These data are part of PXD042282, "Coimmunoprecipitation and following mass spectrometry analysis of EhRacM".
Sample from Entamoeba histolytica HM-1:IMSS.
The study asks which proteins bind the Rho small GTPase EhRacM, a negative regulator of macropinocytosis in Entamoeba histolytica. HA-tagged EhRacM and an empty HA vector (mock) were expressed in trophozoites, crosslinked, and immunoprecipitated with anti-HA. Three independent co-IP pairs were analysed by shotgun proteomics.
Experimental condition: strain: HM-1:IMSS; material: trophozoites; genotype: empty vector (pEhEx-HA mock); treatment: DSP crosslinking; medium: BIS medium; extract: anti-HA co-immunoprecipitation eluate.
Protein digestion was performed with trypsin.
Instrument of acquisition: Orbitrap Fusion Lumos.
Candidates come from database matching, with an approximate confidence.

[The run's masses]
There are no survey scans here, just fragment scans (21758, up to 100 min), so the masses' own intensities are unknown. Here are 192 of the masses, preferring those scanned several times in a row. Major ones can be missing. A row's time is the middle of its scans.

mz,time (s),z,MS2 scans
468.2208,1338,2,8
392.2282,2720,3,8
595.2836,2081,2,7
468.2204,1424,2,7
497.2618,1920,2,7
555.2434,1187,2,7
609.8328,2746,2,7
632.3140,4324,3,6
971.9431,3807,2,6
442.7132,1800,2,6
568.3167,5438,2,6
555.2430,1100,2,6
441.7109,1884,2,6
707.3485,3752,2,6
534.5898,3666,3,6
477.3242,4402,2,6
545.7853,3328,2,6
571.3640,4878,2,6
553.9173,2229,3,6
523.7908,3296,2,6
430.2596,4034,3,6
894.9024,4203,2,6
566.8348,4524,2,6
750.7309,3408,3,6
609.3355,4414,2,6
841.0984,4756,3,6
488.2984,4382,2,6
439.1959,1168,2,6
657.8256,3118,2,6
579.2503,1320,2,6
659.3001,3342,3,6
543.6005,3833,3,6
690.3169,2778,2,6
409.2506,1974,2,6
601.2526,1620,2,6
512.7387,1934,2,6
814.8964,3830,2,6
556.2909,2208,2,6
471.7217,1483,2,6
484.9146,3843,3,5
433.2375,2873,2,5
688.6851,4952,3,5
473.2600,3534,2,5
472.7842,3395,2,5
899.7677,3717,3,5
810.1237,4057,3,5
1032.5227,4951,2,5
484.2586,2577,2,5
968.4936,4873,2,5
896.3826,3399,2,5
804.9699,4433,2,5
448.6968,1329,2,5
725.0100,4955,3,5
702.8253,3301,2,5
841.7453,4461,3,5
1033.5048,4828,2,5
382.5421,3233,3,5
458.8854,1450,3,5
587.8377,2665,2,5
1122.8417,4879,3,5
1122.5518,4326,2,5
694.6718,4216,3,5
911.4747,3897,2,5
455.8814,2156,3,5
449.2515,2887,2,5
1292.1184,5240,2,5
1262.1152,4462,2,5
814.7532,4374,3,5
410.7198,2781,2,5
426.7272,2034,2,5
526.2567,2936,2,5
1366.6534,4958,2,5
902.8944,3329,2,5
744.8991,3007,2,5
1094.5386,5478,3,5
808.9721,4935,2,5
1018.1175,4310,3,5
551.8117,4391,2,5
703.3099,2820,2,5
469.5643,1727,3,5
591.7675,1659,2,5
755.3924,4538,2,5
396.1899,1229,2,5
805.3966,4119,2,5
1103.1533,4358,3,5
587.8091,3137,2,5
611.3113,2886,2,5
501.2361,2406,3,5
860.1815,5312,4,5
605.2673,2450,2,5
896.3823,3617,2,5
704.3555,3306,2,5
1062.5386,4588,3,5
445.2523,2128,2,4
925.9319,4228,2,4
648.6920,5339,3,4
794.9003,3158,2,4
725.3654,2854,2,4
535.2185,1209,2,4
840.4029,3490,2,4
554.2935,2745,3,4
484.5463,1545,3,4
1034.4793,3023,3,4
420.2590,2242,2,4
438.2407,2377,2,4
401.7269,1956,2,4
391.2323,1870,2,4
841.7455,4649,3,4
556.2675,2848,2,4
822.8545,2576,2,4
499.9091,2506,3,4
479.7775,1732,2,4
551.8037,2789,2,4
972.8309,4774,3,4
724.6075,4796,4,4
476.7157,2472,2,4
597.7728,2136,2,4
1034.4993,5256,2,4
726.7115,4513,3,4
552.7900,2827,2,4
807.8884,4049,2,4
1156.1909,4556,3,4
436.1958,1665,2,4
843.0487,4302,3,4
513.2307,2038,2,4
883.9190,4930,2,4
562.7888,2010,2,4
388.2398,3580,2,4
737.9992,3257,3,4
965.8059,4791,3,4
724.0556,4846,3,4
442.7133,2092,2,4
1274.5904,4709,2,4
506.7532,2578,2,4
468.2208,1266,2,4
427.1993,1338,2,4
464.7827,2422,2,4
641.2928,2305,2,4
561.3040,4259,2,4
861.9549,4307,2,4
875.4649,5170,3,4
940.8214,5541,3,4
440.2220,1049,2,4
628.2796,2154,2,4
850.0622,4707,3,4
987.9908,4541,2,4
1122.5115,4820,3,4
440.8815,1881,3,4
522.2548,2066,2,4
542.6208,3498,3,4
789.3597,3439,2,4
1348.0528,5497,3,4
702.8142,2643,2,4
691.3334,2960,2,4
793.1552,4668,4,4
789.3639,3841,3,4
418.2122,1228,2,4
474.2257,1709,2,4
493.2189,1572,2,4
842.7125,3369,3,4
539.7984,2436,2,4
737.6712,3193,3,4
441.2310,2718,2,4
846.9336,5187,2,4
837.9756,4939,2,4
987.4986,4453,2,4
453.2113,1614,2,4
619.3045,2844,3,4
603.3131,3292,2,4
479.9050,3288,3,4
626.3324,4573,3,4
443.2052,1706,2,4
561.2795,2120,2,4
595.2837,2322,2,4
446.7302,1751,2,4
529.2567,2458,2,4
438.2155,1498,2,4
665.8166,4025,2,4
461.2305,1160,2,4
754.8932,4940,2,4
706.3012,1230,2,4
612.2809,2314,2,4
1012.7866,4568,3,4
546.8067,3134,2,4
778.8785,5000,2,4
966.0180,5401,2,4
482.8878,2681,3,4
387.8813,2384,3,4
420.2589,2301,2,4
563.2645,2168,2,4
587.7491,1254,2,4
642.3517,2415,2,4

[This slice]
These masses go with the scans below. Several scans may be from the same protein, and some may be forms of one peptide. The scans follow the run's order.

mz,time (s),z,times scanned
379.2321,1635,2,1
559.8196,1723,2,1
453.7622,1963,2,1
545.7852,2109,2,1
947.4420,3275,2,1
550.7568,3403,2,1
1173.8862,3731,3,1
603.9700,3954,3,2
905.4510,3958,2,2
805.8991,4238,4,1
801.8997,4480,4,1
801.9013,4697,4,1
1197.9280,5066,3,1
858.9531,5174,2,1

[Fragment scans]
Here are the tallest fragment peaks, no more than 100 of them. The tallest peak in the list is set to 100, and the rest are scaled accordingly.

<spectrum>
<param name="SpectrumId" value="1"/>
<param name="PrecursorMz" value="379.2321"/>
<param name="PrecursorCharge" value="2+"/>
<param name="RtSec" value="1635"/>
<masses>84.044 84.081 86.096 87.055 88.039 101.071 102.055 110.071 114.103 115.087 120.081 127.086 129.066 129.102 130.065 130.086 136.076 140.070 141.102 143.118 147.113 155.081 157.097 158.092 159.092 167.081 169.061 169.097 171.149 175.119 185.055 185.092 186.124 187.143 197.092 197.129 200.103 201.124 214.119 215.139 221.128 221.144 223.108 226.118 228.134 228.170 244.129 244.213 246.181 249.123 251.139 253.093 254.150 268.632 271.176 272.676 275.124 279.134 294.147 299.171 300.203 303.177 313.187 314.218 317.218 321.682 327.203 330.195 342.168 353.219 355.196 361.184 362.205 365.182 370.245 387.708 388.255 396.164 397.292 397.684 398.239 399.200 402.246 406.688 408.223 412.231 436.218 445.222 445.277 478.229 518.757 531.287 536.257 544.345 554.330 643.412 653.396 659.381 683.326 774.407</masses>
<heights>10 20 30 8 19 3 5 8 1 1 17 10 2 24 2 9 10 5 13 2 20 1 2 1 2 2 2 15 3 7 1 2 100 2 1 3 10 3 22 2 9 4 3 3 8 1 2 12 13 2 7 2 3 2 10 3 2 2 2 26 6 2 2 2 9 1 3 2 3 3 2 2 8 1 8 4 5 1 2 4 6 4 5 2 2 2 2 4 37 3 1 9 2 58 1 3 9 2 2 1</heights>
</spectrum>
Suggested sequence: NVVGAAVK
P(correct): 99%
Marked peaks: a2 = 186.124; y6 = 544.345; y5 = 445.277; VGAA internal = 299.171; y1-H2O = 129.102; b2 = 214.119; imm(K-NH3) = 84.081; y1 = 147.113; y2 = 246.181; GAA internal = 200.103; y1-NH3 = 130.086; y3 = 317.218; a1 = 87.055; y4-H2O = 370.245; VGA internal = 228.134; y4 = 388.255; VVGA internal = 327.203; y7 = 643.412; y6^2 = 272.676; b3 = 313.187; y2-H2O = 228.170; b2-NH3 = 197.092
Likely interfering peptide: TFDDKEVQR (3+), giving y1 = 175.119; b2 = 249.123; y2 = 303.177; y3 = 402.246; y4 = 531.287; y5 = 659.381; y6 = 774.407

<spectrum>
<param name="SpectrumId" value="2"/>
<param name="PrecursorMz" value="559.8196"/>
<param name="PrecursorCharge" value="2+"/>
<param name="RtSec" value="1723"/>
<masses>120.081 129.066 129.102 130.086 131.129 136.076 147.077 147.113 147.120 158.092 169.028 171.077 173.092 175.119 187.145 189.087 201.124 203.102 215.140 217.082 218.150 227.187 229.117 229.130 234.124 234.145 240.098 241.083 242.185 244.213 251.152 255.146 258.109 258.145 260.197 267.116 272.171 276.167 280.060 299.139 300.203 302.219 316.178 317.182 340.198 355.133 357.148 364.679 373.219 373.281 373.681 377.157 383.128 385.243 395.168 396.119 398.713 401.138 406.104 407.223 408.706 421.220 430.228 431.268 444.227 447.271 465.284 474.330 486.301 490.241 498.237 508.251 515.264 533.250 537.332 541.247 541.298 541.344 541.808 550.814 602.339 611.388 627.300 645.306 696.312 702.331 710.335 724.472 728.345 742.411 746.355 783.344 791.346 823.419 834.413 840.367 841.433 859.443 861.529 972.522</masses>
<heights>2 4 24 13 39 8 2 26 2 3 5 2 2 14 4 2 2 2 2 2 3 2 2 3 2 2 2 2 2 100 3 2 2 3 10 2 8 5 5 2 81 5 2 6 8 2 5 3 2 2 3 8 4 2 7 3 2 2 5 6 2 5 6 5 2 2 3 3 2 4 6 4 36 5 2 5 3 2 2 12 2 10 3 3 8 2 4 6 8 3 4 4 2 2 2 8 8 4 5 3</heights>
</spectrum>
Suggested sequence: EQHLHTIIK
P(correct): 99%
Marked peaks: y1 = 147.113; y1-H2O = 129.102; y1-NH3 = 130.086; prec-H2O^2 = 550.814; y2 = 260.197; y5 = 611.388; b3-H2O = 377.157; b6-H2O = 728.345; b7-H2O = 841.433; b3 = 395.168; y6 = 724.472; b7^2 = 430.228; y7^2 = 431.268; y7 = 861.529; b7-H2O^2 = 421.220; b7 = 859.443; b6 = 746.355; b4-H2O = 490.241; b4 = 508.251; b8 = 972.522; LHTI internal = 465.284; y4 = 474.330; b6-H2O^2 = 364.679; b5 = 645.306; b6^2 = 373.681; b5-H2O = 627.300; b2 = 258.109; y3 = 373.281; y2-H2O = 242.185; b2-NH3 = 241.083; b2-H2O = 240.098

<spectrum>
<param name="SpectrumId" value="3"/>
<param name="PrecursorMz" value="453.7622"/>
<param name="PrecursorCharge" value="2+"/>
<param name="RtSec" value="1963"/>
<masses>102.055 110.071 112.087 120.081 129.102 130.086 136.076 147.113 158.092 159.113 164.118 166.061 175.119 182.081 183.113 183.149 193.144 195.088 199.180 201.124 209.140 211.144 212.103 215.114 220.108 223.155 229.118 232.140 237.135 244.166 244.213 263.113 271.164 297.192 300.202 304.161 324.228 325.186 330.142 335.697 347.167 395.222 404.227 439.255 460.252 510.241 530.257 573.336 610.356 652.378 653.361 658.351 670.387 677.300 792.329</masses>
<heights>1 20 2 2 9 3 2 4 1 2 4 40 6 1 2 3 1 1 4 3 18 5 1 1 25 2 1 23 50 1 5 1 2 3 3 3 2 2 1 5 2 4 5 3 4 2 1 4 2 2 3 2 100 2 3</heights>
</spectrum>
Suggested sequence: VHPLLDGR
P(correct): 99%
Marked peaks: y6 = 670.387; b2 = 237.135; y2 = 232.140; imm(H) = 110.071; a2 = 209.140; y1 = 175.119; y6^2 = 335.697; y7^2 = 404.227; PL internal = 211.144; y5 = 573.336; y7-H2O^2 = 395.222; y4 = 460.252; PL-CO internal = 183.149; PLLD internal = 439.255; LD-CO internal = 201.124; y6-NH3 = 653.361; y3 = 347.167; y6-H2O = 652.378; imm(R-NH3) = 112.087; PLL internal = 324.228; y1-NH3 = 158.092; y2-NH3 = 215.114; LD internal = 229.118; y3-NH3 = 330.142

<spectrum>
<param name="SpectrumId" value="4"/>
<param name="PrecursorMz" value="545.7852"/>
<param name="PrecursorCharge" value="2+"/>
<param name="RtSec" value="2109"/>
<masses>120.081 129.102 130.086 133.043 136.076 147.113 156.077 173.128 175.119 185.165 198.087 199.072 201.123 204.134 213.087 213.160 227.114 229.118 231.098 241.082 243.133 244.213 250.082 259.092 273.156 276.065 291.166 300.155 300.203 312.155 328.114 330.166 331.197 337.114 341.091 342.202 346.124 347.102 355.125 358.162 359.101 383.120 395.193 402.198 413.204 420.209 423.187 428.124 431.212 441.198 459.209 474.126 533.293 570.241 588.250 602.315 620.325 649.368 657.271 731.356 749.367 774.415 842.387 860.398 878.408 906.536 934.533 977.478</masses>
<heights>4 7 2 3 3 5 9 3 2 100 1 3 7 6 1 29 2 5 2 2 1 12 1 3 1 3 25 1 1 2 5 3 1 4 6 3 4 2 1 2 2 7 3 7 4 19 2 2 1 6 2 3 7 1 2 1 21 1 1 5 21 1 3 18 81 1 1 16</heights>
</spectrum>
Suggested sequence: LVEESIESGK
P(correct): 99%
Marked peaks: a2 = 185.165; y8 = 878.408; b2 = 213.160; y3 = 291.166; y7 = 749.367; y6 = 620.325; y4 = 420.209; y8-H2O = 860.398; y9 = 977.478; y4-H2O = 402.198; y5 = 533.293; y1-H2O = 129.102; SI internal = 201.123; y2 = 204.134; y1 = 147.113; EES-H2O internal = 328.114; y7-H2O = 731.356; VE internal = 229.118; EES internal = 346.124; ESI internal = 330.166; EE internal = 259.092; SI-CO internal = 173.128; b3 = 342.202; EE-H2O internal = 241.082; EESI internal = 459.209; y1-NH3 = 130.086; EE-CO internal = 231.098; VEE internal = 358.162; ESI-H2O internal = 312.155; IE internal = 243.133; y6-H2O = 602.315; y3-H2O = 273.156

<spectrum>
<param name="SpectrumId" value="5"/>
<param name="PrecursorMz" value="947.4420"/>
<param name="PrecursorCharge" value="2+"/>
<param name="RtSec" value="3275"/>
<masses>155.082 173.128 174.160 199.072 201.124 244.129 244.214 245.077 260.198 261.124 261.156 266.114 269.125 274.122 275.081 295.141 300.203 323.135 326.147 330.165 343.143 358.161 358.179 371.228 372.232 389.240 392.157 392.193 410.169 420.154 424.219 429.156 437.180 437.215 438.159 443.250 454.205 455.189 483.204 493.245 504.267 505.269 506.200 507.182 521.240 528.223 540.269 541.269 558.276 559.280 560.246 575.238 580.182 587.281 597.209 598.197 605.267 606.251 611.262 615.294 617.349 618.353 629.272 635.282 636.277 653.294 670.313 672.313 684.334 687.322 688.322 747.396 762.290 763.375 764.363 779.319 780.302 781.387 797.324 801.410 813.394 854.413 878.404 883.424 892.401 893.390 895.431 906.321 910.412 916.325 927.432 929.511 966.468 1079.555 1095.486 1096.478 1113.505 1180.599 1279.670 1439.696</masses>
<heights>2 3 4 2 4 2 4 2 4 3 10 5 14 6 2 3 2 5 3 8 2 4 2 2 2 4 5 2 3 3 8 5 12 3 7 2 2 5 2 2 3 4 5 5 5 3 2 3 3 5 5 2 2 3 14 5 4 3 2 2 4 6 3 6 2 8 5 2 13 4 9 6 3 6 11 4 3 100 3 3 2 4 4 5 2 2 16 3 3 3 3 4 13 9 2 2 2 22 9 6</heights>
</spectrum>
Suggested sequence: EGPGNC(cam)VTLANPPYYNK
P(correct): 99%
Marked peaks: y6 = 781.387; y10 = 1180.599; y7 = 895.431; b6-H2O = 597.209; PGN internal = 269.125; y8 = 966.468; y5 = 684.334; b5-H2O = 437.180; y6-NH3 = 764.363; y2 = 261.156; y11 = 1279.670; y9 = 1079.555; y3 = 424.219; b5-NH3 = 438.159; PPYYN internal = 635.282; y12 = 1439.696; b6-NH3 = 598.197; PGNC(cam) internal = 429.156; b5 = 455.189; PPYY internal = 521.240; b4-H2O = 323.135; b3-H2O = 266.114; y7-NH3 = 878.404; VT internal = 201.124; y15^2 = 854.413; b9-H2O = 910.412; PGNC(cam)V internal = 528.223; b8-H2O = 797.324; VT-CO internal = 173.128; GPGN internal = 326.147; PY internal = 261.124; y4 = 587.281; PGNC(cam)VT internal = 629.272; GP internal = 155.082; y2-NH3 = 244.129; b11 = 1113.505; b11-H2O = 1095.486; b11-NH3 = 1096.478; NC(cam) internal = 275.081

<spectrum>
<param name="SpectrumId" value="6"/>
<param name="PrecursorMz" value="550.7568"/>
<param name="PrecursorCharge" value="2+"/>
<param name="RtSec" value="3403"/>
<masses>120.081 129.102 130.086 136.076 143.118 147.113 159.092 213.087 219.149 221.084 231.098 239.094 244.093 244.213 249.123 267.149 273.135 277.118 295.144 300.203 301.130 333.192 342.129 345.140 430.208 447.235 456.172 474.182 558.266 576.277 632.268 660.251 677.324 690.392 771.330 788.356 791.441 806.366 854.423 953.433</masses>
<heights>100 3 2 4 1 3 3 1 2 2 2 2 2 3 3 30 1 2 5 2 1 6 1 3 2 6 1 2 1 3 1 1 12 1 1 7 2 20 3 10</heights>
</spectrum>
Suggested sequence: FFETENWK
P(correct): 99%
Marked peaks: imm(F) = 120.081; a2 = 267.149; y6 = 806.366; y5 = 677.324; y7 = 953.433; y6-H2O = 788.356; y2 = 333.192; y3 = 447.235; b2 = 295.144; y1-H2O = 129.102; y4 = 576.277; y1 = 147.113; imm(W) = 159.092; FE-CO internal = 249.123; TEN internal = 345.140; FE internal = 277.118; EN internal = 244.093; y1-NH3 = 130.086; y3-NH3 = 430.208; ETEN internal = 474.182; ET internal = 231.098; NW-CO internal = 273.135; y4-H2O = 558.266; NW internal = 301.130; ET-H2O internal = 213.087

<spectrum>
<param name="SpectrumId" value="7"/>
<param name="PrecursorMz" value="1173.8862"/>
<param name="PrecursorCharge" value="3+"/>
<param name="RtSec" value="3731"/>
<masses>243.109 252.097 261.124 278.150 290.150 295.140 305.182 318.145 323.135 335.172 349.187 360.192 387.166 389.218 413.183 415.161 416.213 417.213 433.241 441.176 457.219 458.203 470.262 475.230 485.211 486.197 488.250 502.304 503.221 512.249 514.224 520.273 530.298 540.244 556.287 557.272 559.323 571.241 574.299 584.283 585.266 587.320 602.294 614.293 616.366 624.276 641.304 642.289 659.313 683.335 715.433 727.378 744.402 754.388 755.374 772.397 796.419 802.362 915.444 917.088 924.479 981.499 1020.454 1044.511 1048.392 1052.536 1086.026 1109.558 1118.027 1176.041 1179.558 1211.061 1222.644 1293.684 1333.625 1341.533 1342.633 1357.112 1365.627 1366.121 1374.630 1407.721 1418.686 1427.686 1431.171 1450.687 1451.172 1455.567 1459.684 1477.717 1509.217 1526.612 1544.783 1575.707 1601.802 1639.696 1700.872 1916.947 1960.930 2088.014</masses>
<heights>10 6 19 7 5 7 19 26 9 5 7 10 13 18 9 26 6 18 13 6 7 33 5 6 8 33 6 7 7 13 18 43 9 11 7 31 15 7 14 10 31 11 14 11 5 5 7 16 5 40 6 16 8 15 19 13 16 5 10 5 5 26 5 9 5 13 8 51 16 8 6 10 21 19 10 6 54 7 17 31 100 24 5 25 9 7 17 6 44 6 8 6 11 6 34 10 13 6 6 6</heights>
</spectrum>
Suggested sequence: ANGPYVGLPTEADM(ox)GNSEVGHNALGAGQIYSQGTK
P(correct): 99%
Marked peaks: y27^2 = 1374.630; y27-CH4SO^2 = 1342.633; y11 = 1109.558; y29^2 = 1459.684; y5 = 520.273; y6 = 683.335; y16 = 1601.802; b5-NH3 = 486.197; y27-NH3^2 = 1366.121; b6-NH3 = 585.266; y9 = 981.499; GPY internal = 318.145; y29-CH4SO^2 = 1427.686; y14 = 1407.721; y12 = 1222.644; b8-NH3 = 755.374; PY internal = 261.124; y3 = 305.182; y13 = 1293.684; GPYV internal = 417.213; y27-H2O^2 = 1365.627; y29-NH3^2 = 1451.172; y22^2 = 1118.027; y7 = 796.419; b7-NH3 = 642.289; b8-H2O = 754.388; a6 = 574.299; b6 = 602.294; y4 = 433.241; y10 = 1052.536; y17 = 1700.872; b8 = 772.397; y15 = 1544.783; PYV internal = 360.192; b6-H2O = 584.283; y24^2 = 1211.061; b3 = 243.109; y28^2 = 1431.171; PYVGL internal = 530.298; b4-NH3 = 323.135; y21^2 = 1044.511; b5-H2O = 485.211; a8 = 744.402; y30^2 = 1509.217; y22-CH4SO^2 = 1086.026; y29-H2O^2 = 1450.687; b5 = 503.221; b7-H2O = 641.304; y19 = 1916.947; y4-NH3 = 416.213; a5 = 475.230; y21 = 2088.014; y8 = 924.479; b7 = 659.313

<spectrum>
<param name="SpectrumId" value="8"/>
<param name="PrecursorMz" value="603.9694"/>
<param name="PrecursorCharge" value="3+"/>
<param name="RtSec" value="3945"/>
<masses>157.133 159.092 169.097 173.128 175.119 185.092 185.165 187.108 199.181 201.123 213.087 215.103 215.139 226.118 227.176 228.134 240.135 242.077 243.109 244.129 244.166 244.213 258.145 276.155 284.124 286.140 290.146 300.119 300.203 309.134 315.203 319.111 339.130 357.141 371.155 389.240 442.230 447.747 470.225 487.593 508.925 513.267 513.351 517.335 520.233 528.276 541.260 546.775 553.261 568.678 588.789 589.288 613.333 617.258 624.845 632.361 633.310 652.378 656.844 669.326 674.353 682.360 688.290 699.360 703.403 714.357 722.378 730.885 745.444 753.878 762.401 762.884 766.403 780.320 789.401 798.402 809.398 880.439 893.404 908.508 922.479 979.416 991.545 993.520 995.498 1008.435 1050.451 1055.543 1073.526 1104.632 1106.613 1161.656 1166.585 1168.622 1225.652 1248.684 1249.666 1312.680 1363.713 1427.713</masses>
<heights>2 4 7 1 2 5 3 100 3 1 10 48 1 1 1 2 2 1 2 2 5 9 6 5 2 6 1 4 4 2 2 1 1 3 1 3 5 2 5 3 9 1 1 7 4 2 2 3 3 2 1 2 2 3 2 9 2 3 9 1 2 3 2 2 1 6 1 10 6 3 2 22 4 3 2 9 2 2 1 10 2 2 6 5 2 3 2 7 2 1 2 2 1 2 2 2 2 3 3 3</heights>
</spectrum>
Suggested sequence: DVAPDSGLM(ox)YIDKLEK
P(correct): 99%
Marked peaks: a2 = 187.108; b2 = 215.103; y13^2 = 762.884; y7 = 908.508; y13-CH4SO^2 = 730.885; PD internal = 213.087; y14^2 = 798.402; y11^2 = 656.844; y5 = 632.361; y13^3 = 508.925; y4 = 517.335; y8 = 1055.543; AP internal = 169.097; y8-CH4SO = 991.545; y6 = 745.444; b3 = 286.140; a3 = 258.145; y12^2 = 714.357; y2 = 276.155; PD-CO internal = 185.092; PDSGL internal = 470.225; y14-CH4SO^2 = 766.403; PDS internal = 300.119; y12 = 1427.713; y13-H2O^2 = 753.878; y12-CH4SO = 1363.713; y3 = 389.240; PDSGLM(ox) internal = 617.258; PDSG internal = 357.141; y12-CH4SO^2 = 682.360; y11 = 1312.680; y10^2 = 613.333; y11-CH4SO^2 = 624.845; APD internal = 284.124; y10-CH4SO = 1161.656; y11-CH4SO = 1248.684; y8^2 = 528.276; y10 = 1225.652; y9 = 1168.622; y14-H2O^2 = 789.401; DK internal = 244.129; y9-CH4SO = 1104.632; APDS internal = 371.155

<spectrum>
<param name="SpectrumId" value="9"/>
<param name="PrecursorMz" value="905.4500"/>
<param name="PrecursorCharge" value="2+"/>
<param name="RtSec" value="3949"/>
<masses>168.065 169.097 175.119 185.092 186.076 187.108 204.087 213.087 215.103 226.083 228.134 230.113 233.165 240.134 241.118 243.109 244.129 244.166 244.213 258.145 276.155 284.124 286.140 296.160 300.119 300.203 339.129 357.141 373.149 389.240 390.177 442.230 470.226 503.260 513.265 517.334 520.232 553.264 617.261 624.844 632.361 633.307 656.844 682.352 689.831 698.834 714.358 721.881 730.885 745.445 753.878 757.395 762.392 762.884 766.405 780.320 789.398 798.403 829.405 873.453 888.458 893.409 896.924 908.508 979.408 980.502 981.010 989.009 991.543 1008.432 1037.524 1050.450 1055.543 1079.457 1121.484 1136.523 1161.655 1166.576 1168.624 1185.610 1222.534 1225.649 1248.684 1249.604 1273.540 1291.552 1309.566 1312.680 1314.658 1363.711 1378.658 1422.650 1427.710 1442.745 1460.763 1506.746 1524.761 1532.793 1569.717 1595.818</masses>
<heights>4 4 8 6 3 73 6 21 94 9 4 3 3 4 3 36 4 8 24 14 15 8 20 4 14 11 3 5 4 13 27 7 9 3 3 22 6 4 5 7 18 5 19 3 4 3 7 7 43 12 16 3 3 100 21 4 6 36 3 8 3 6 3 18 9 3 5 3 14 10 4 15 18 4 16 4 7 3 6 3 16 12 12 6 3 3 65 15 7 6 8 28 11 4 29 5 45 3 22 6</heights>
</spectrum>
The same neutral mass as scan 8, in a different charge state and at about the same time. The peaks in common include that scan's y9, y10, y11, y11^2, y12, y12^2, y13^2 and y14^2.
Suggested sequence: DVAPDSGLM(ox)YIDKLEK
P(correct): 99%
Marked peaks: y13^2 = 762.884; b2 = 215.103; a2 = 187.108; y13 = 1524.761; y13-CH4SO^2 = 730.885; y14^2 = 798.403; y13-CH4SO = 1460.763; y4 = 517.334; PD internal = 213.087; y14-CH4SO^2 = 766.405; b3 = 286.140; y11^2 = 656.844; y7 = 908.508; y5 = 632.361; y8 = 1055.543; y13-H2O^2 = 753.878; y11 = 1312.680; y2 = 276.155; PDS internal = 300.119; y8-CH4SO = 991.543; a3 = 258.145; y3 = 389.240; y10 = 1225.649; y11-CH4SO = 1248.684; y6 = 745.445; y12 = 1427.710; PDSGL internal = 470.226; APD internal = 284.124; prec-CH4SO^2 = 873.453; y10-CH4SO = 1161.655; y12^2 = 714.358; y11-CH4SO^2 = 624.844; y12-CH4SO = 1363.711; y9 = 1168.624; PD-CO internal = 185.092; y14-H2O^2 = 789.398; PDSGLM(ox) internal = 617.261; y13-H2O = 1506.746; PDSG internal = 357.141; DK internal = 244.129; AP internal = 169.097; y8-H2O = 1037.524

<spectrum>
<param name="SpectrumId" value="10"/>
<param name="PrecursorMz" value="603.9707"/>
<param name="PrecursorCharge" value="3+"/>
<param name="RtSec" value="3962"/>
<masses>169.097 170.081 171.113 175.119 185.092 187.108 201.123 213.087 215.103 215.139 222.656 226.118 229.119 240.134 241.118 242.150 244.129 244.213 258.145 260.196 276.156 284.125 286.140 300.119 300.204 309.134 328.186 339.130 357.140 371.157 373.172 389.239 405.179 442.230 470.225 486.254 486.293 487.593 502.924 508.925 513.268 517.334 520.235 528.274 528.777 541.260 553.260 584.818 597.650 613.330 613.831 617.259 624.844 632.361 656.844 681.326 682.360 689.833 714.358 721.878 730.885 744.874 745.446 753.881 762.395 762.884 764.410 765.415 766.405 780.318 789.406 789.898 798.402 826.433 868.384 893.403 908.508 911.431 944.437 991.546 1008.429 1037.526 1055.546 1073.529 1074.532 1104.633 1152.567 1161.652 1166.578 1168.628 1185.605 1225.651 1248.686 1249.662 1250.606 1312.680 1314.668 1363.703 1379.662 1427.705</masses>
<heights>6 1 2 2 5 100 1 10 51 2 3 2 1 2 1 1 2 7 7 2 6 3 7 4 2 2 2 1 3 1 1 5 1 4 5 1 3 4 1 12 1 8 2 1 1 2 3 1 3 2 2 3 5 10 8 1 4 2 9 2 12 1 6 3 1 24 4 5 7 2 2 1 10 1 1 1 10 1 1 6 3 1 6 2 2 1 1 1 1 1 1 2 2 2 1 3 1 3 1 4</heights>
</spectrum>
The same precursor as scan 8 and at about the same time. The peaks in common include scan 8's y10^2, y11, y11^2, y12, y12^2, y13^2, y13^3 and y14^2.
Suggested sequence: DVAPDSGLM(ox)YIDKLEK
P(correct): 99%
Marked peaks: a2 = 187.108; b2 = 215.103; y13^2 = 762.884; y13-CH4SO^2 = 730.885; y13^3 = 508.925; PD internal = 213.087; y7 = 908.508; y14^2 = 798.402; y5 = 632.361; y12^2 = 714.358; y11^2 = 656.844; y4 = 517.334; b3 = 286.140; a3 = 258.145; y14-CH4SO^2 = 766.405; AP internal = 169.097; y2 = 276.156; y8-CH4SO = 991.546; y8 = 1055.546; y6 = 745.446; PD-CO internal = 185.092; y3 = 389.239; y11-CH4SO^2 = 624.844; PDSGL internal = 470.225; PDS internal = 300.119; y12 = 1427.705; y12-CH4SO^2 = 682.360; y12-CH4SO = 1363.703; y11 = 1312.680; y13-H2O^2 = 753.881; PDSG internal = 357.140; PDSGLM(ox) internal = 617.259; APD internal = 284.125; y11-CH4SO = 1248.686; VA internal = 171.113; y10 = 1225.651; y10^2 iso1 = 613.831; DK internal = 244.129; y10^2 = 613.330; y10-CH4SO = 1161.652; SGLM(ox) internal = 405.179; y9 = 1168.628; y8-H2O = 1037.526; ID-CO internal = 201.123; y8^2 iso1 = 528.777; APDS internal = 371.157; y9-CH4SO = 1104.633; DKLE internal = 486.254; ID internal = 229.119; y9^2 = 584.818; y8^2 = 528.274; DSGL internal = 373.172

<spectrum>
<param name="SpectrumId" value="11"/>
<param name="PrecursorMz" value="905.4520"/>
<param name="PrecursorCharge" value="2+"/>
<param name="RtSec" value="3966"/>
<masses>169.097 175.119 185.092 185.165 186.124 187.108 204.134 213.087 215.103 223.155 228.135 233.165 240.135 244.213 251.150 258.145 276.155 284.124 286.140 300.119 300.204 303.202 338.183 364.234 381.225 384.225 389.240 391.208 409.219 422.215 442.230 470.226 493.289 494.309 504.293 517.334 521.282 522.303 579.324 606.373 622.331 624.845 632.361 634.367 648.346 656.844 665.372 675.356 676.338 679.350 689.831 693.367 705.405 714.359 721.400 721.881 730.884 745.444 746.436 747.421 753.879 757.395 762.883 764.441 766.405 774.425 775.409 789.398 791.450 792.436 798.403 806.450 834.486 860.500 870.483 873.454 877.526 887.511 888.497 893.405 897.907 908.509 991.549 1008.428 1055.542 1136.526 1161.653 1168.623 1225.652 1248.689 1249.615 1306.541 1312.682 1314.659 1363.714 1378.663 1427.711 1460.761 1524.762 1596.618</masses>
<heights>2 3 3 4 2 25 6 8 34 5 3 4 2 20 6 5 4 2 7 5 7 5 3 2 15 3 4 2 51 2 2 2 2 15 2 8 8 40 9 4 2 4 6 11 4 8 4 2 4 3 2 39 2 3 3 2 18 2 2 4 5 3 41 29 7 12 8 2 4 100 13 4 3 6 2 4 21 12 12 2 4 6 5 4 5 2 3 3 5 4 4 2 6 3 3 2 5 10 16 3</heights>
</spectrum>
Same neutral mass as scan 10, at another charge and at about the same time. Recurring here: that scan's y9, y10, y11, y11^2, y12, y12^2, y13^2 and y14^2.
Suggested sequence: DVAPDSGLM(ox)YIDKLEK
P(correct): 99%
Marked peaks: y13^2 = 762.883; b2 = 215.103; a2 = 187.108; y13-CH4SO^2 = 730.884; y13 = 1524.762; y14^2 = 798.403; y13-CH4SO = 1460.761; y11^2 = 656.844; y4 = 517.334; y14-CH4SO^2 = 766.405; b3 = 286.140; y5 = 632.361; y7 = 908.509; y11 = 1312.682; y13-H2O^2 = 753.879; y8 = 1055.542; a3 = 258.145; PDS internal = 300.119; y10 = 1225.652; y8-CH4SO = 991.549; y12 = 1427.711; y2 = 276.155; y3 = 389.240; prec-CH4SO^2 = 873.454; y11-CH4SO = 1248.689; y11-CH4SO^2 = 624.845; y12-CH4SO = 1363.714; y9 = 1168.623; y10-CH4SO = 1161.653; y12^2 = 714.359; y14-H2O^2 = 789.398; y6 = 745.444; APD internal = 284.124; PDSGL internal = 470.226

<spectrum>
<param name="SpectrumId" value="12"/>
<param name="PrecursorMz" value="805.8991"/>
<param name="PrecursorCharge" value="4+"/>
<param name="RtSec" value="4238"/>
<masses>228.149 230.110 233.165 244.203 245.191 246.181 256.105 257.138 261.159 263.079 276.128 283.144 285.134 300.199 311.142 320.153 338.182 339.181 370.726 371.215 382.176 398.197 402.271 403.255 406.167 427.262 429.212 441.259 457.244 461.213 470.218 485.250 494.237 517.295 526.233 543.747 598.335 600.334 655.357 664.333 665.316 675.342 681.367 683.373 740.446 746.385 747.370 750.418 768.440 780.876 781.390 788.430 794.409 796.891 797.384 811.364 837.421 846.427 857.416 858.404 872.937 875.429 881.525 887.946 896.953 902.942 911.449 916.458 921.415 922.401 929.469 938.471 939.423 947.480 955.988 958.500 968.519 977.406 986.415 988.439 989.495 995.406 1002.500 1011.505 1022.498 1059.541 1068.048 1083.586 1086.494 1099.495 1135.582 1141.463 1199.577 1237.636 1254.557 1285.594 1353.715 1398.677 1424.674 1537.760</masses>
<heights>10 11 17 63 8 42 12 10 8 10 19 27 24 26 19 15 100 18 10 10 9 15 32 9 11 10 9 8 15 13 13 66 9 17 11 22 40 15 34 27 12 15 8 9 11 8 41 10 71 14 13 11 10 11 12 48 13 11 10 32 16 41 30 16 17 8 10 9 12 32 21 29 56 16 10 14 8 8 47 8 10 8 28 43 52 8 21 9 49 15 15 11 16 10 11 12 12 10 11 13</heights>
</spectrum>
Suggested sequence: TVHFIGLLSDGNVHSNTTQLFQM(ox)M(ox)DGVVK
P(correct): 99%
Marked peaks: b3 = 338.182; b7 = 768.440; b4 = 485.250; y8 = 939.423; y9-CH4SO = 1022.498; y9 = 1086.494; y7 = 811.364; b19^2 = 1011.505; y2 = 246.181; y7-CH4SO = 747.370; y8-CH4SO = 875.429; b5 = 598.335; b6 = 655.357; y4 = 402.271; y8-NH3 = 922.401; b8 = 881.525; b18-H2O^2 = 938.471; b19-H2O^2 = 1002.500; y6 = 664.333; HF internal = 285.134; y9^2 = 543.747; b20^2 = 1068.048; b17^2 = 896.953; FI-CO internal = 233.165; y5 = 517.295; b17-H2O^2 = 887.946; y10 = 1199.577; b18^2 = 947.480; y6-CH4SO = 600.334; y10-CH4SO = 1135.582; y8-H2O^2 = 461.213; b16-H2O^2 = 837.421; y8^2 = 470.218; b13 = 1353.715; y8-H2O = 921.415; a7 = 740.446; b16^2 = 846.427; HF-CO internal = 257.138; b10 = 1083.586; FI internal = 261.159; b20-NH3^2 = 1059.541
Likely interfering peptide: YFAYGDSTIISVLPSNDC(cam)HTR (3+), giving b3 = 382.176; y8 = 986.415; y9 = 1099.495; y11 = 1285.594; y12 = 1398.677

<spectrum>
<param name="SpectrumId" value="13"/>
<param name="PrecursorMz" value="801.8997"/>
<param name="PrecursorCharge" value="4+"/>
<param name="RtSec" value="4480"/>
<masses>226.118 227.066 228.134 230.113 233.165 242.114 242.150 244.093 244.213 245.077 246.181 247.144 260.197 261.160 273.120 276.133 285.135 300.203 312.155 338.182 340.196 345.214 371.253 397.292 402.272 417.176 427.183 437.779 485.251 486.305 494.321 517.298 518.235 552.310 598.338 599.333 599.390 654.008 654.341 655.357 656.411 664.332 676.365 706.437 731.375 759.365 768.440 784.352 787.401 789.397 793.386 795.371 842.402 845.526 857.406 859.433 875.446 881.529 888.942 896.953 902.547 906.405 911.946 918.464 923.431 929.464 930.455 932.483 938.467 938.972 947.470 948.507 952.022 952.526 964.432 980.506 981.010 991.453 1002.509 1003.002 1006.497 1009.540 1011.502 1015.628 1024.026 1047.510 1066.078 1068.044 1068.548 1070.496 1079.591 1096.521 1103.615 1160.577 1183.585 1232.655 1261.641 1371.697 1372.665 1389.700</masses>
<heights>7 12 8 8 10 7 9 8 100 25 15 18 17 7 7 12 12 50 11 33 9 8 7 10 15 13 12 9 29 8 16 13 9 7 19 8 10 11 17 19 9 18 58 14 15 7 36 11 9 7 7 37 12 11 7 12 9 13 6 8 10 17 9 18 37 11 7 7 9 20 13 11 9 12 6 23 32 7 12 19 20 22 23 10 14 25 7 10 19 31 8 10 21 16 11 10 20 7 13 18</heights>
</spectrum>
Compared with scan 12, this peptide measures about 16.00 Da lighter. Shared peaks include that scan's b17^2, b18^2, b19^2, b20^2, y2, y4, y5 and y6. Shifted by that mass: that scan's y7 to 795.371, y8 to 923.431, y9 to 1070.496, y10 to 1183.585.
Suggested sequence: TVHFIGLLSDGNVHSNTTQLFQMM(ox)DGVVK
P(correct): 95%
Marked peaks: y8 = 923.431; y7 = 795.371; b7 = 768.440; b3 = 338.182; y9 = 1070.496; b4 = 485.251; b19^2 = 1011.502; y9-CH4SO = 1006.497; b18-NH3^2 = 938.972; b20^2 iso1 = 1068.548; b6 = 655.357; b5 = 598.338; b19-NH3^2 = 1003.002; y6 = 664.332; y8-NH3 = 906.405; y7-CH4SO = 731.375; y4 = 402.272; y2 = 246.181; y5 = 517.298; b8 = 881.529; b18^2 = 947.470; b19-H2O^2 = 1002.509; y8-CH4SO = 859.433; y10 = 1183.585; b20^2 = 1068.044; b18-H2O^2 = 938.467; b17^2 = 896.953; b15^2 = 789.397

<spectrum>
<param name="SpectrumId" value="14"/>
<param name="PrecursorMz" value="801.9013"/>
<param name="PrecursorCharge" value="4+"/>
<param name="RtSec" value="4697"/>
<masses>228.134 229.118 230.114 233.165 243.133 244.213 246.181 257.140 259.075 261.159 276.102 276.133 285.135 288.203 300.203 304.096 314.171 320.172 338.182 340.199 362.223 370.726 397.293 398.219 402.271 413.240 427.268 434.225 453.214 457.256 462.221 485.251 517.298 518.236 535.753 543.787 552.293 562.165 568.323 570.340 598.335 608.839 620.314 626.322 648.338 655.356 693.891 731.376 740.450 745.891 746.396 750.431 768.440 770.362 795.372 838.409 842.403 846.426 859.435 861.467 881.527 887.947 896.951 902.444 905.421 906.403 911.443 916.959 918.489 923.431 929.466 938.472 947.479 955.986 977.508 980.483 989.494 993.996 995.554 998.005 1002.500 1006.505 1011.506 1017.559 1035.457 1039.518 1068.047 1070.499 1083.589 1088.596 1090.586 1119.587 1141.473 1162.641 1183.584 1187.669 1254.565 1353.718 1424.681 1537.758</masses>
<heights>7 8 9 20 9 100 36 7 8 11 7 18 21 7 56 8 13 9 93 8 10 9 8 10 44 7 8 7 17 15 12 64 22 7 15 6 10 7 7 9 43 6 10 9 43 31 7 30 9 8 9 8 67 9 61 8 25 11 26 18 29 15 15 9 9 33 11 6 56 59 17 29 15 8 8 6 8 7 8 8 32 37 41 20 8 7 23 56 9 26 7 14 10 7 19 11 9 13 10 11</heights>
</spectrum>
Same precursor as scan 13, but 4 min later. A modification may sit on another residue here, which would move the fragments between the two sites. Recurring here: that scan's b20^2, y2, y4, y5, y7, y8, y9 and y10.
Suggested sequence: TVHFIGLLSDGNVHSNTTQLFQM(ox)MDGVVK
P(correct): 90%
Next best: TVHFIGLLSDGNVHSNTTQLFQMM(ox)DGVVK, 5%
These differ only in where the modification sits.
Marked peaks, taking the likeliest candidate: b3 = 338.182; b7 = 768.440; b4 = 485.251; y7 = 795.372; y8 = 923.431; y9 = 1070.499; y4 = 402.271; y6 = 648.338; b5 = 598.335; b19^2 = 1011.506; y9-CH4SO = 1006.505; y2 = 246.181; y8-NH3 = 906.403; b19-H2O^2 = 1002.500; b6 = 655.356; y7-CH4SO = 731.376; b8 = 881.527; b18-H2O^2 = 938.472; y8-CH4SO = 859.435; b20^2 = 1068.047; y5 = 517.298; HF internal = 285.135; FI-CO internal = 233.165; y10 = 1183.584; FQ internal = 276.133; y8-H2O^2 = 453.214; b17^2 = 896.951; y9^2 = 535.753; b17-H2O^2 = 887.947; a4 = 457.256; b18^2 = 947.479; y10-CH4SO = 1119.587; b13 = 1353.718; y8^2 = 462.221; b16^2 = 846.426; FI internal = 261.159; HFI internal = 398.219; TQ internal = 230.114; b10 = 1083.589; b3-H2O = 320.172; b14^2 iso1 = 746.396; y8-H2O = 905.421; a7 = 740.450; a5 = 570.340; b14^2 = 745.891; b7-H2O = 750.431; MDG internal = 304.096; HF-CO internal = 257.140; QM(ox) internal = 276.102

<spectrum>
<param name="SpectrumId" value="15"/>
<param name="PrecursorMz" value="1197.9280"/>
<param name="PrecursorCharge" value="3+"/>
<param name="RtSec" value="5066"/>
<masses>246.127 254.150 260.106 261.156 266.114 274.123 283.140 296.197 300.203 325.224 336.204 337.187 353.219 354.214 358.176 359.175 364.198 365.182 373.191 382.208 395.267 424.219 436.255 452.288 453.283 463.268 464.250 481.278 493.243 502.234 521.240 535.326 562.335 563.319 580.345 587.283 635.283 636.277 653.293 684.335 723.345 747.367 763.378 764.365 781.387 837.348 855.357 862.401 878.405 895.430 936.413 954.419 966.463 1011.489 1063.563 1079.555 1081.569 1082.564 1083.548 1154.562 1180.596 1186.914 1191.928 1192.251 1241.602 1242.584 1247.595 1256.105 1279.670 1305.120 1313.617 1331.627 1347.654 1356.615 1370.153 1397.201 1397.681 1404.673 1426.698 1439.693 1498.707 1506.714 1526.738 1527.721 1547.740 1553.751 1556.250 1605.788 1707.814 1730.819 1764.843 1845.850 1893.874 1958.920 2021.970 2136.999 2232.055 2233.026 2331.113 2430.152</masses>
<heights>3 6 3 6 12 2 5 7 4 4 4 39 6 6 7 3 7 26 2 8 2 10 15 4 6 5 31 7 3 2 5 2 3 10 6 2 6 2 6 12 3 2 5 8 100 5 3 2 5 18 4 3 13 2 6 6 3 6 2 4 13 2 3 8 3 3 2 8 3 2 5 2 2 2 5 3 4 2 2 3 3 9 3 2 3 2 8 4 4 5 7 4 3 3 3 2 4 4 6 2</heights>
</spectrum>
Compared with scan 5, this peptide measures about 1697.89 Da heavier. The peaks in common include that scan's y5, y6, y7, y8, y9, y10, y11 and y12.
Suggested sequence: QGPVVVC(cam)ILDGFGIDKEGPGNC(cam)VTLANPPYYNK
P(correct): 99%
Marked peaks: y6 = 781.387; b5-NH3 = 464.250; b4-NH3 = 365.182; y7 = 895.430; y10 = 1180.596; y8 = 966.463; y5 = 684.335; b3-NH3 = 266.114; b6-NH3 = 563.319; y3 = 424.219; y27^2 = 1506.714; prec-NH3^3 = 1192.251; y28^2 = 1556.250; y23^2 = 1256.105; b4 = 382.208; y6-NH3 = 764.365; PVV internal = 296.197; b5 = 481.278; y16 = 1764.843; b4-H2O = 364.198; PPY internal = 358.176; a5 = 453.283; GPV internal = 254.150; a4 = 354.214; y2 = 261.156; b6 = 580.345; b10-H2O = 1063.563; GPVV internal = 353.219; PPYYN internal = 635.283; y9 = 1079.555; b5-H2O = 463.268; b3 = 283.140; y24^2 = 1313.617; PPYY internal = 521.240; y7-NH3 = 878.405; y25^2 = 1370.153; b27-NH3^2 = 1397.681; y15 = 1707.814; y29^2 = 1605.788; y12 = 1439.693; prec-H2O^3 = 1191.928; VC(cam) internal = 260.106; b7-NH3 = 723.345; b10 = 1081.569; VVC(cam) internal = 359.175; C(cam)I-CO internal = 246.127; y11 = 1279.670; b6-H2O = 562.335; y17 = 1893.874; y28-NH3^2 = 1547.740; y18 = 2021.970; C(cam)ILD internal = 502.234; y13 = 1553.751; y26^2 = 1426.698; C(cam)I internal = 274.123; y19 = 2136.999; VC(cam)I internal = 373.191; y18^2 = 1011.489; y4 = 587.283; y23-NH3^2 = 1247.595; PVVV internal = 395.267

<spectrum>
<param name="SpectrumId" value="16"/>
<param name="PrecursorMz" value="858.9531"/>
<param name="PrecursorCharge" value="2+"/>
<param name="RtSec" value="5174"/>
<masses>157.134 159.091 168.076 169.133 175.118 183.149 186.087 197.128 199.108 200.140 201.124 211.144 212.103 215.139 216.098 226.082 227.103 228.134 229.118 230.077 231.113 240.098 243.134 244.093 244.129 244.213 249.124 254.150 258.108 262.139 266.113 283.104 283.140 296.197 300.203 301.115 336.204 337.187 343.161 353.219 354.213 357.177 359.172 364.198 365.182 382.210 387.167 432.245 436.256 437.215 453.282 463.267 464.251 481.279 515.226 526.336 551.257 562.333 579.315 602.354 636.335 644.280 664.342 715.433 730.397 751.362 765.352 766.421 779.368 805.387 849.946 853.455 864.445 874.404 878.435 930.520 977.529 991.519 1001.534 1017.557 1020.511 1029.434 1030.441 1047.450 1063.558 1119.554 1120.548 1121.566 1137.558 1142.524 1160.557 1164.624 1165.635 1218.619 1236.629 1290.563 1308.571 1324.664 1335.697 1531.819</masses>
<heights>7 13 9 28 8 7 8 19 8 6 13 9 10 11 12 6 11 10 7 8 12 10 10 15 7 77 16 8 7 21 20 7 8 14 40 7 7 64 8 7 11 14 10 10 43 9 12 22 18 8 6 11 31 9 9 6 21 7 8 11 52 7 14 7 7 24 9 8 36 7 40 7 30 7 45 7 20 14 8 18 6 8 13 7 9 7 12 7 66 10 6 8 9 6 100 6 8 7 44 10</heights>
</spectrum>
Relative to scan 15, this peptide measures about 1874.87 Da lighter. Recurring here: that scan's b3, b4 and b5.
Suggested sequence: QGPVVVC(cam)ILDGFGIDK
P(correct): 99%
Marked peaks: y11 = 1236.629; y10 = 1137.558; y6 = 636.335; y12 = 1335.697; b4-NH3 = 365.182; prec-H2O^2 = 849.946; b5-NH3 = 464.251; y8 = 864.445; PV-CO internal = 169.133; y7 = 751.362; y4 = 432.245; y2 = 262.139; b3-NH3 = 266.113; y9 = 977.529; PV internal = 197.128; PVV internal = 296.197; LD-CO internal = 201.124; a4 = 354.213; b5-H2O = 463.267; b4-H2O = 364.198; VVC(cam) internal = 359.172; y14 = 1531.819; b4 = 382.210; b5 = 481.279; b2-H2O = 168.076; b10-H2O = 1063.558; y14^2 = 766.421; b2 = 186.087; GPV internal = 254.150; b3 = 283.140; y5 = 579.315; b13-H2O = 1324.664; b11-NH3 = 1121.566; y2-H2O = 244.129; LD internal = 229.118; GPVV internal = 353.219; y10-H2O = 1119.554; b6-H2O = 562.333; b8 = 853.455; a5 = 453.282; y11-H2O = 1218.619

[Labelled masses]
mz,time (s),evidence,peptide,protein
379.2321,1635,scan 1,NVVGAAVK,"phosphoglycerate mutase (2,3-diphosphoglycerate-independent) (C4LTW4)"
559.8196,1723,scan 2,EQHLHTIIK,"phosphoglycerate mutase (2,3-diphosphoglycerate-independent) (C4LTW4)"
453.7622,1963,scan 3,VHPLLDGR,"phosphoglycerate mutase (2,3-diphosphoglycerate-independent) (C4LTW4)"
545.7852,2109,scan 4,LVEESIESGK,"phosphoglycerate mutase (2,3-diphosphoglycerate-independent) (C4LTW4)"
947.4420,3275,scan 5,EGPGNC(cam)VTLANPPYYNK,"phosphoglycerate mutase (2,3-diphosphoglycerate-independent) (C4LTW4)"
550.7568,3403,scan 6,FFETENWK,"phosphoglycerate mutase (2,3-diphosphoglycerate-independent) (C4LTW4)"
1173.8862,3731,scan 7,ANGPYVGLPTEADM(ox)GNSEVGHNALGAGQIYSQGTK,"phosphoglycerate mutase (2,3-diphosphoglycerate-independent) (C4LTW4)"
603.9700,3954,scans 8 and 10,DVAPDSGLM(ox)YIDKLEK,"phosphoglycerate mutase (2,3-diphosphoglycerate-independent) (C4LTW4)"
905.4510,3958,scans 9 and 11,DVAPDSGLM(ox)YIDKLEK,"phosphoglycerate mutase (2,3-diphosphoglycerate-independent) (C4LTW4)"
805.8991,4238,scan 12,TVHFIGLLSDGNVHSNTTQLFQM(ox)M(ox)DGVVK,"phosphoglycerate mutase (2,3-diphosphoglycerate-independent) (C4LTW4)"
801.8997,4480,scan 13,TVHFIGLLSDGNVHSNTTQLFQMM(ox)DGVVK,"phosphoglycerate mutase (2,3-diphosphoglycerate-independent) (C4LTW4)"
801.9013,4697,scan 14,TVHFIGLLSDGNVHSNTTQLFQM(ox)MDGVVK (site uncertain),"phosphoglycerate mutase (2,3-diphosphoglycerate-independent) (C4LTW4)"
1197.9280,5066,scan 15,QGPVVVC(cam)ILDGFGIDKEGPGNC(cam)VTLANPPYYNK,"phosphoglycerate mutase (2,3-diphosphoglycerate-independent) (C4LTW4)"
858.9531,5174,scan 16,QGPVVVC(cam)ILDGFGIDK,"phosphoglycerate mutase (2,3-diphosphoglycerate-independent) (C4LTW4)"

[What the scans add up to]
- Scans 1, 2, 3, 4, 5, 6, 7, 8, 9, 10, 11, 12, 13, 14, 15 and 16: 11 peptides of phosphoglycerate mutase (2,3-diphosphoglycerate-independent) (EHI_050940, C4LTW4). These scans cover residues 14-46, 53-122, 126-154 and 162-185 of its 555 residues.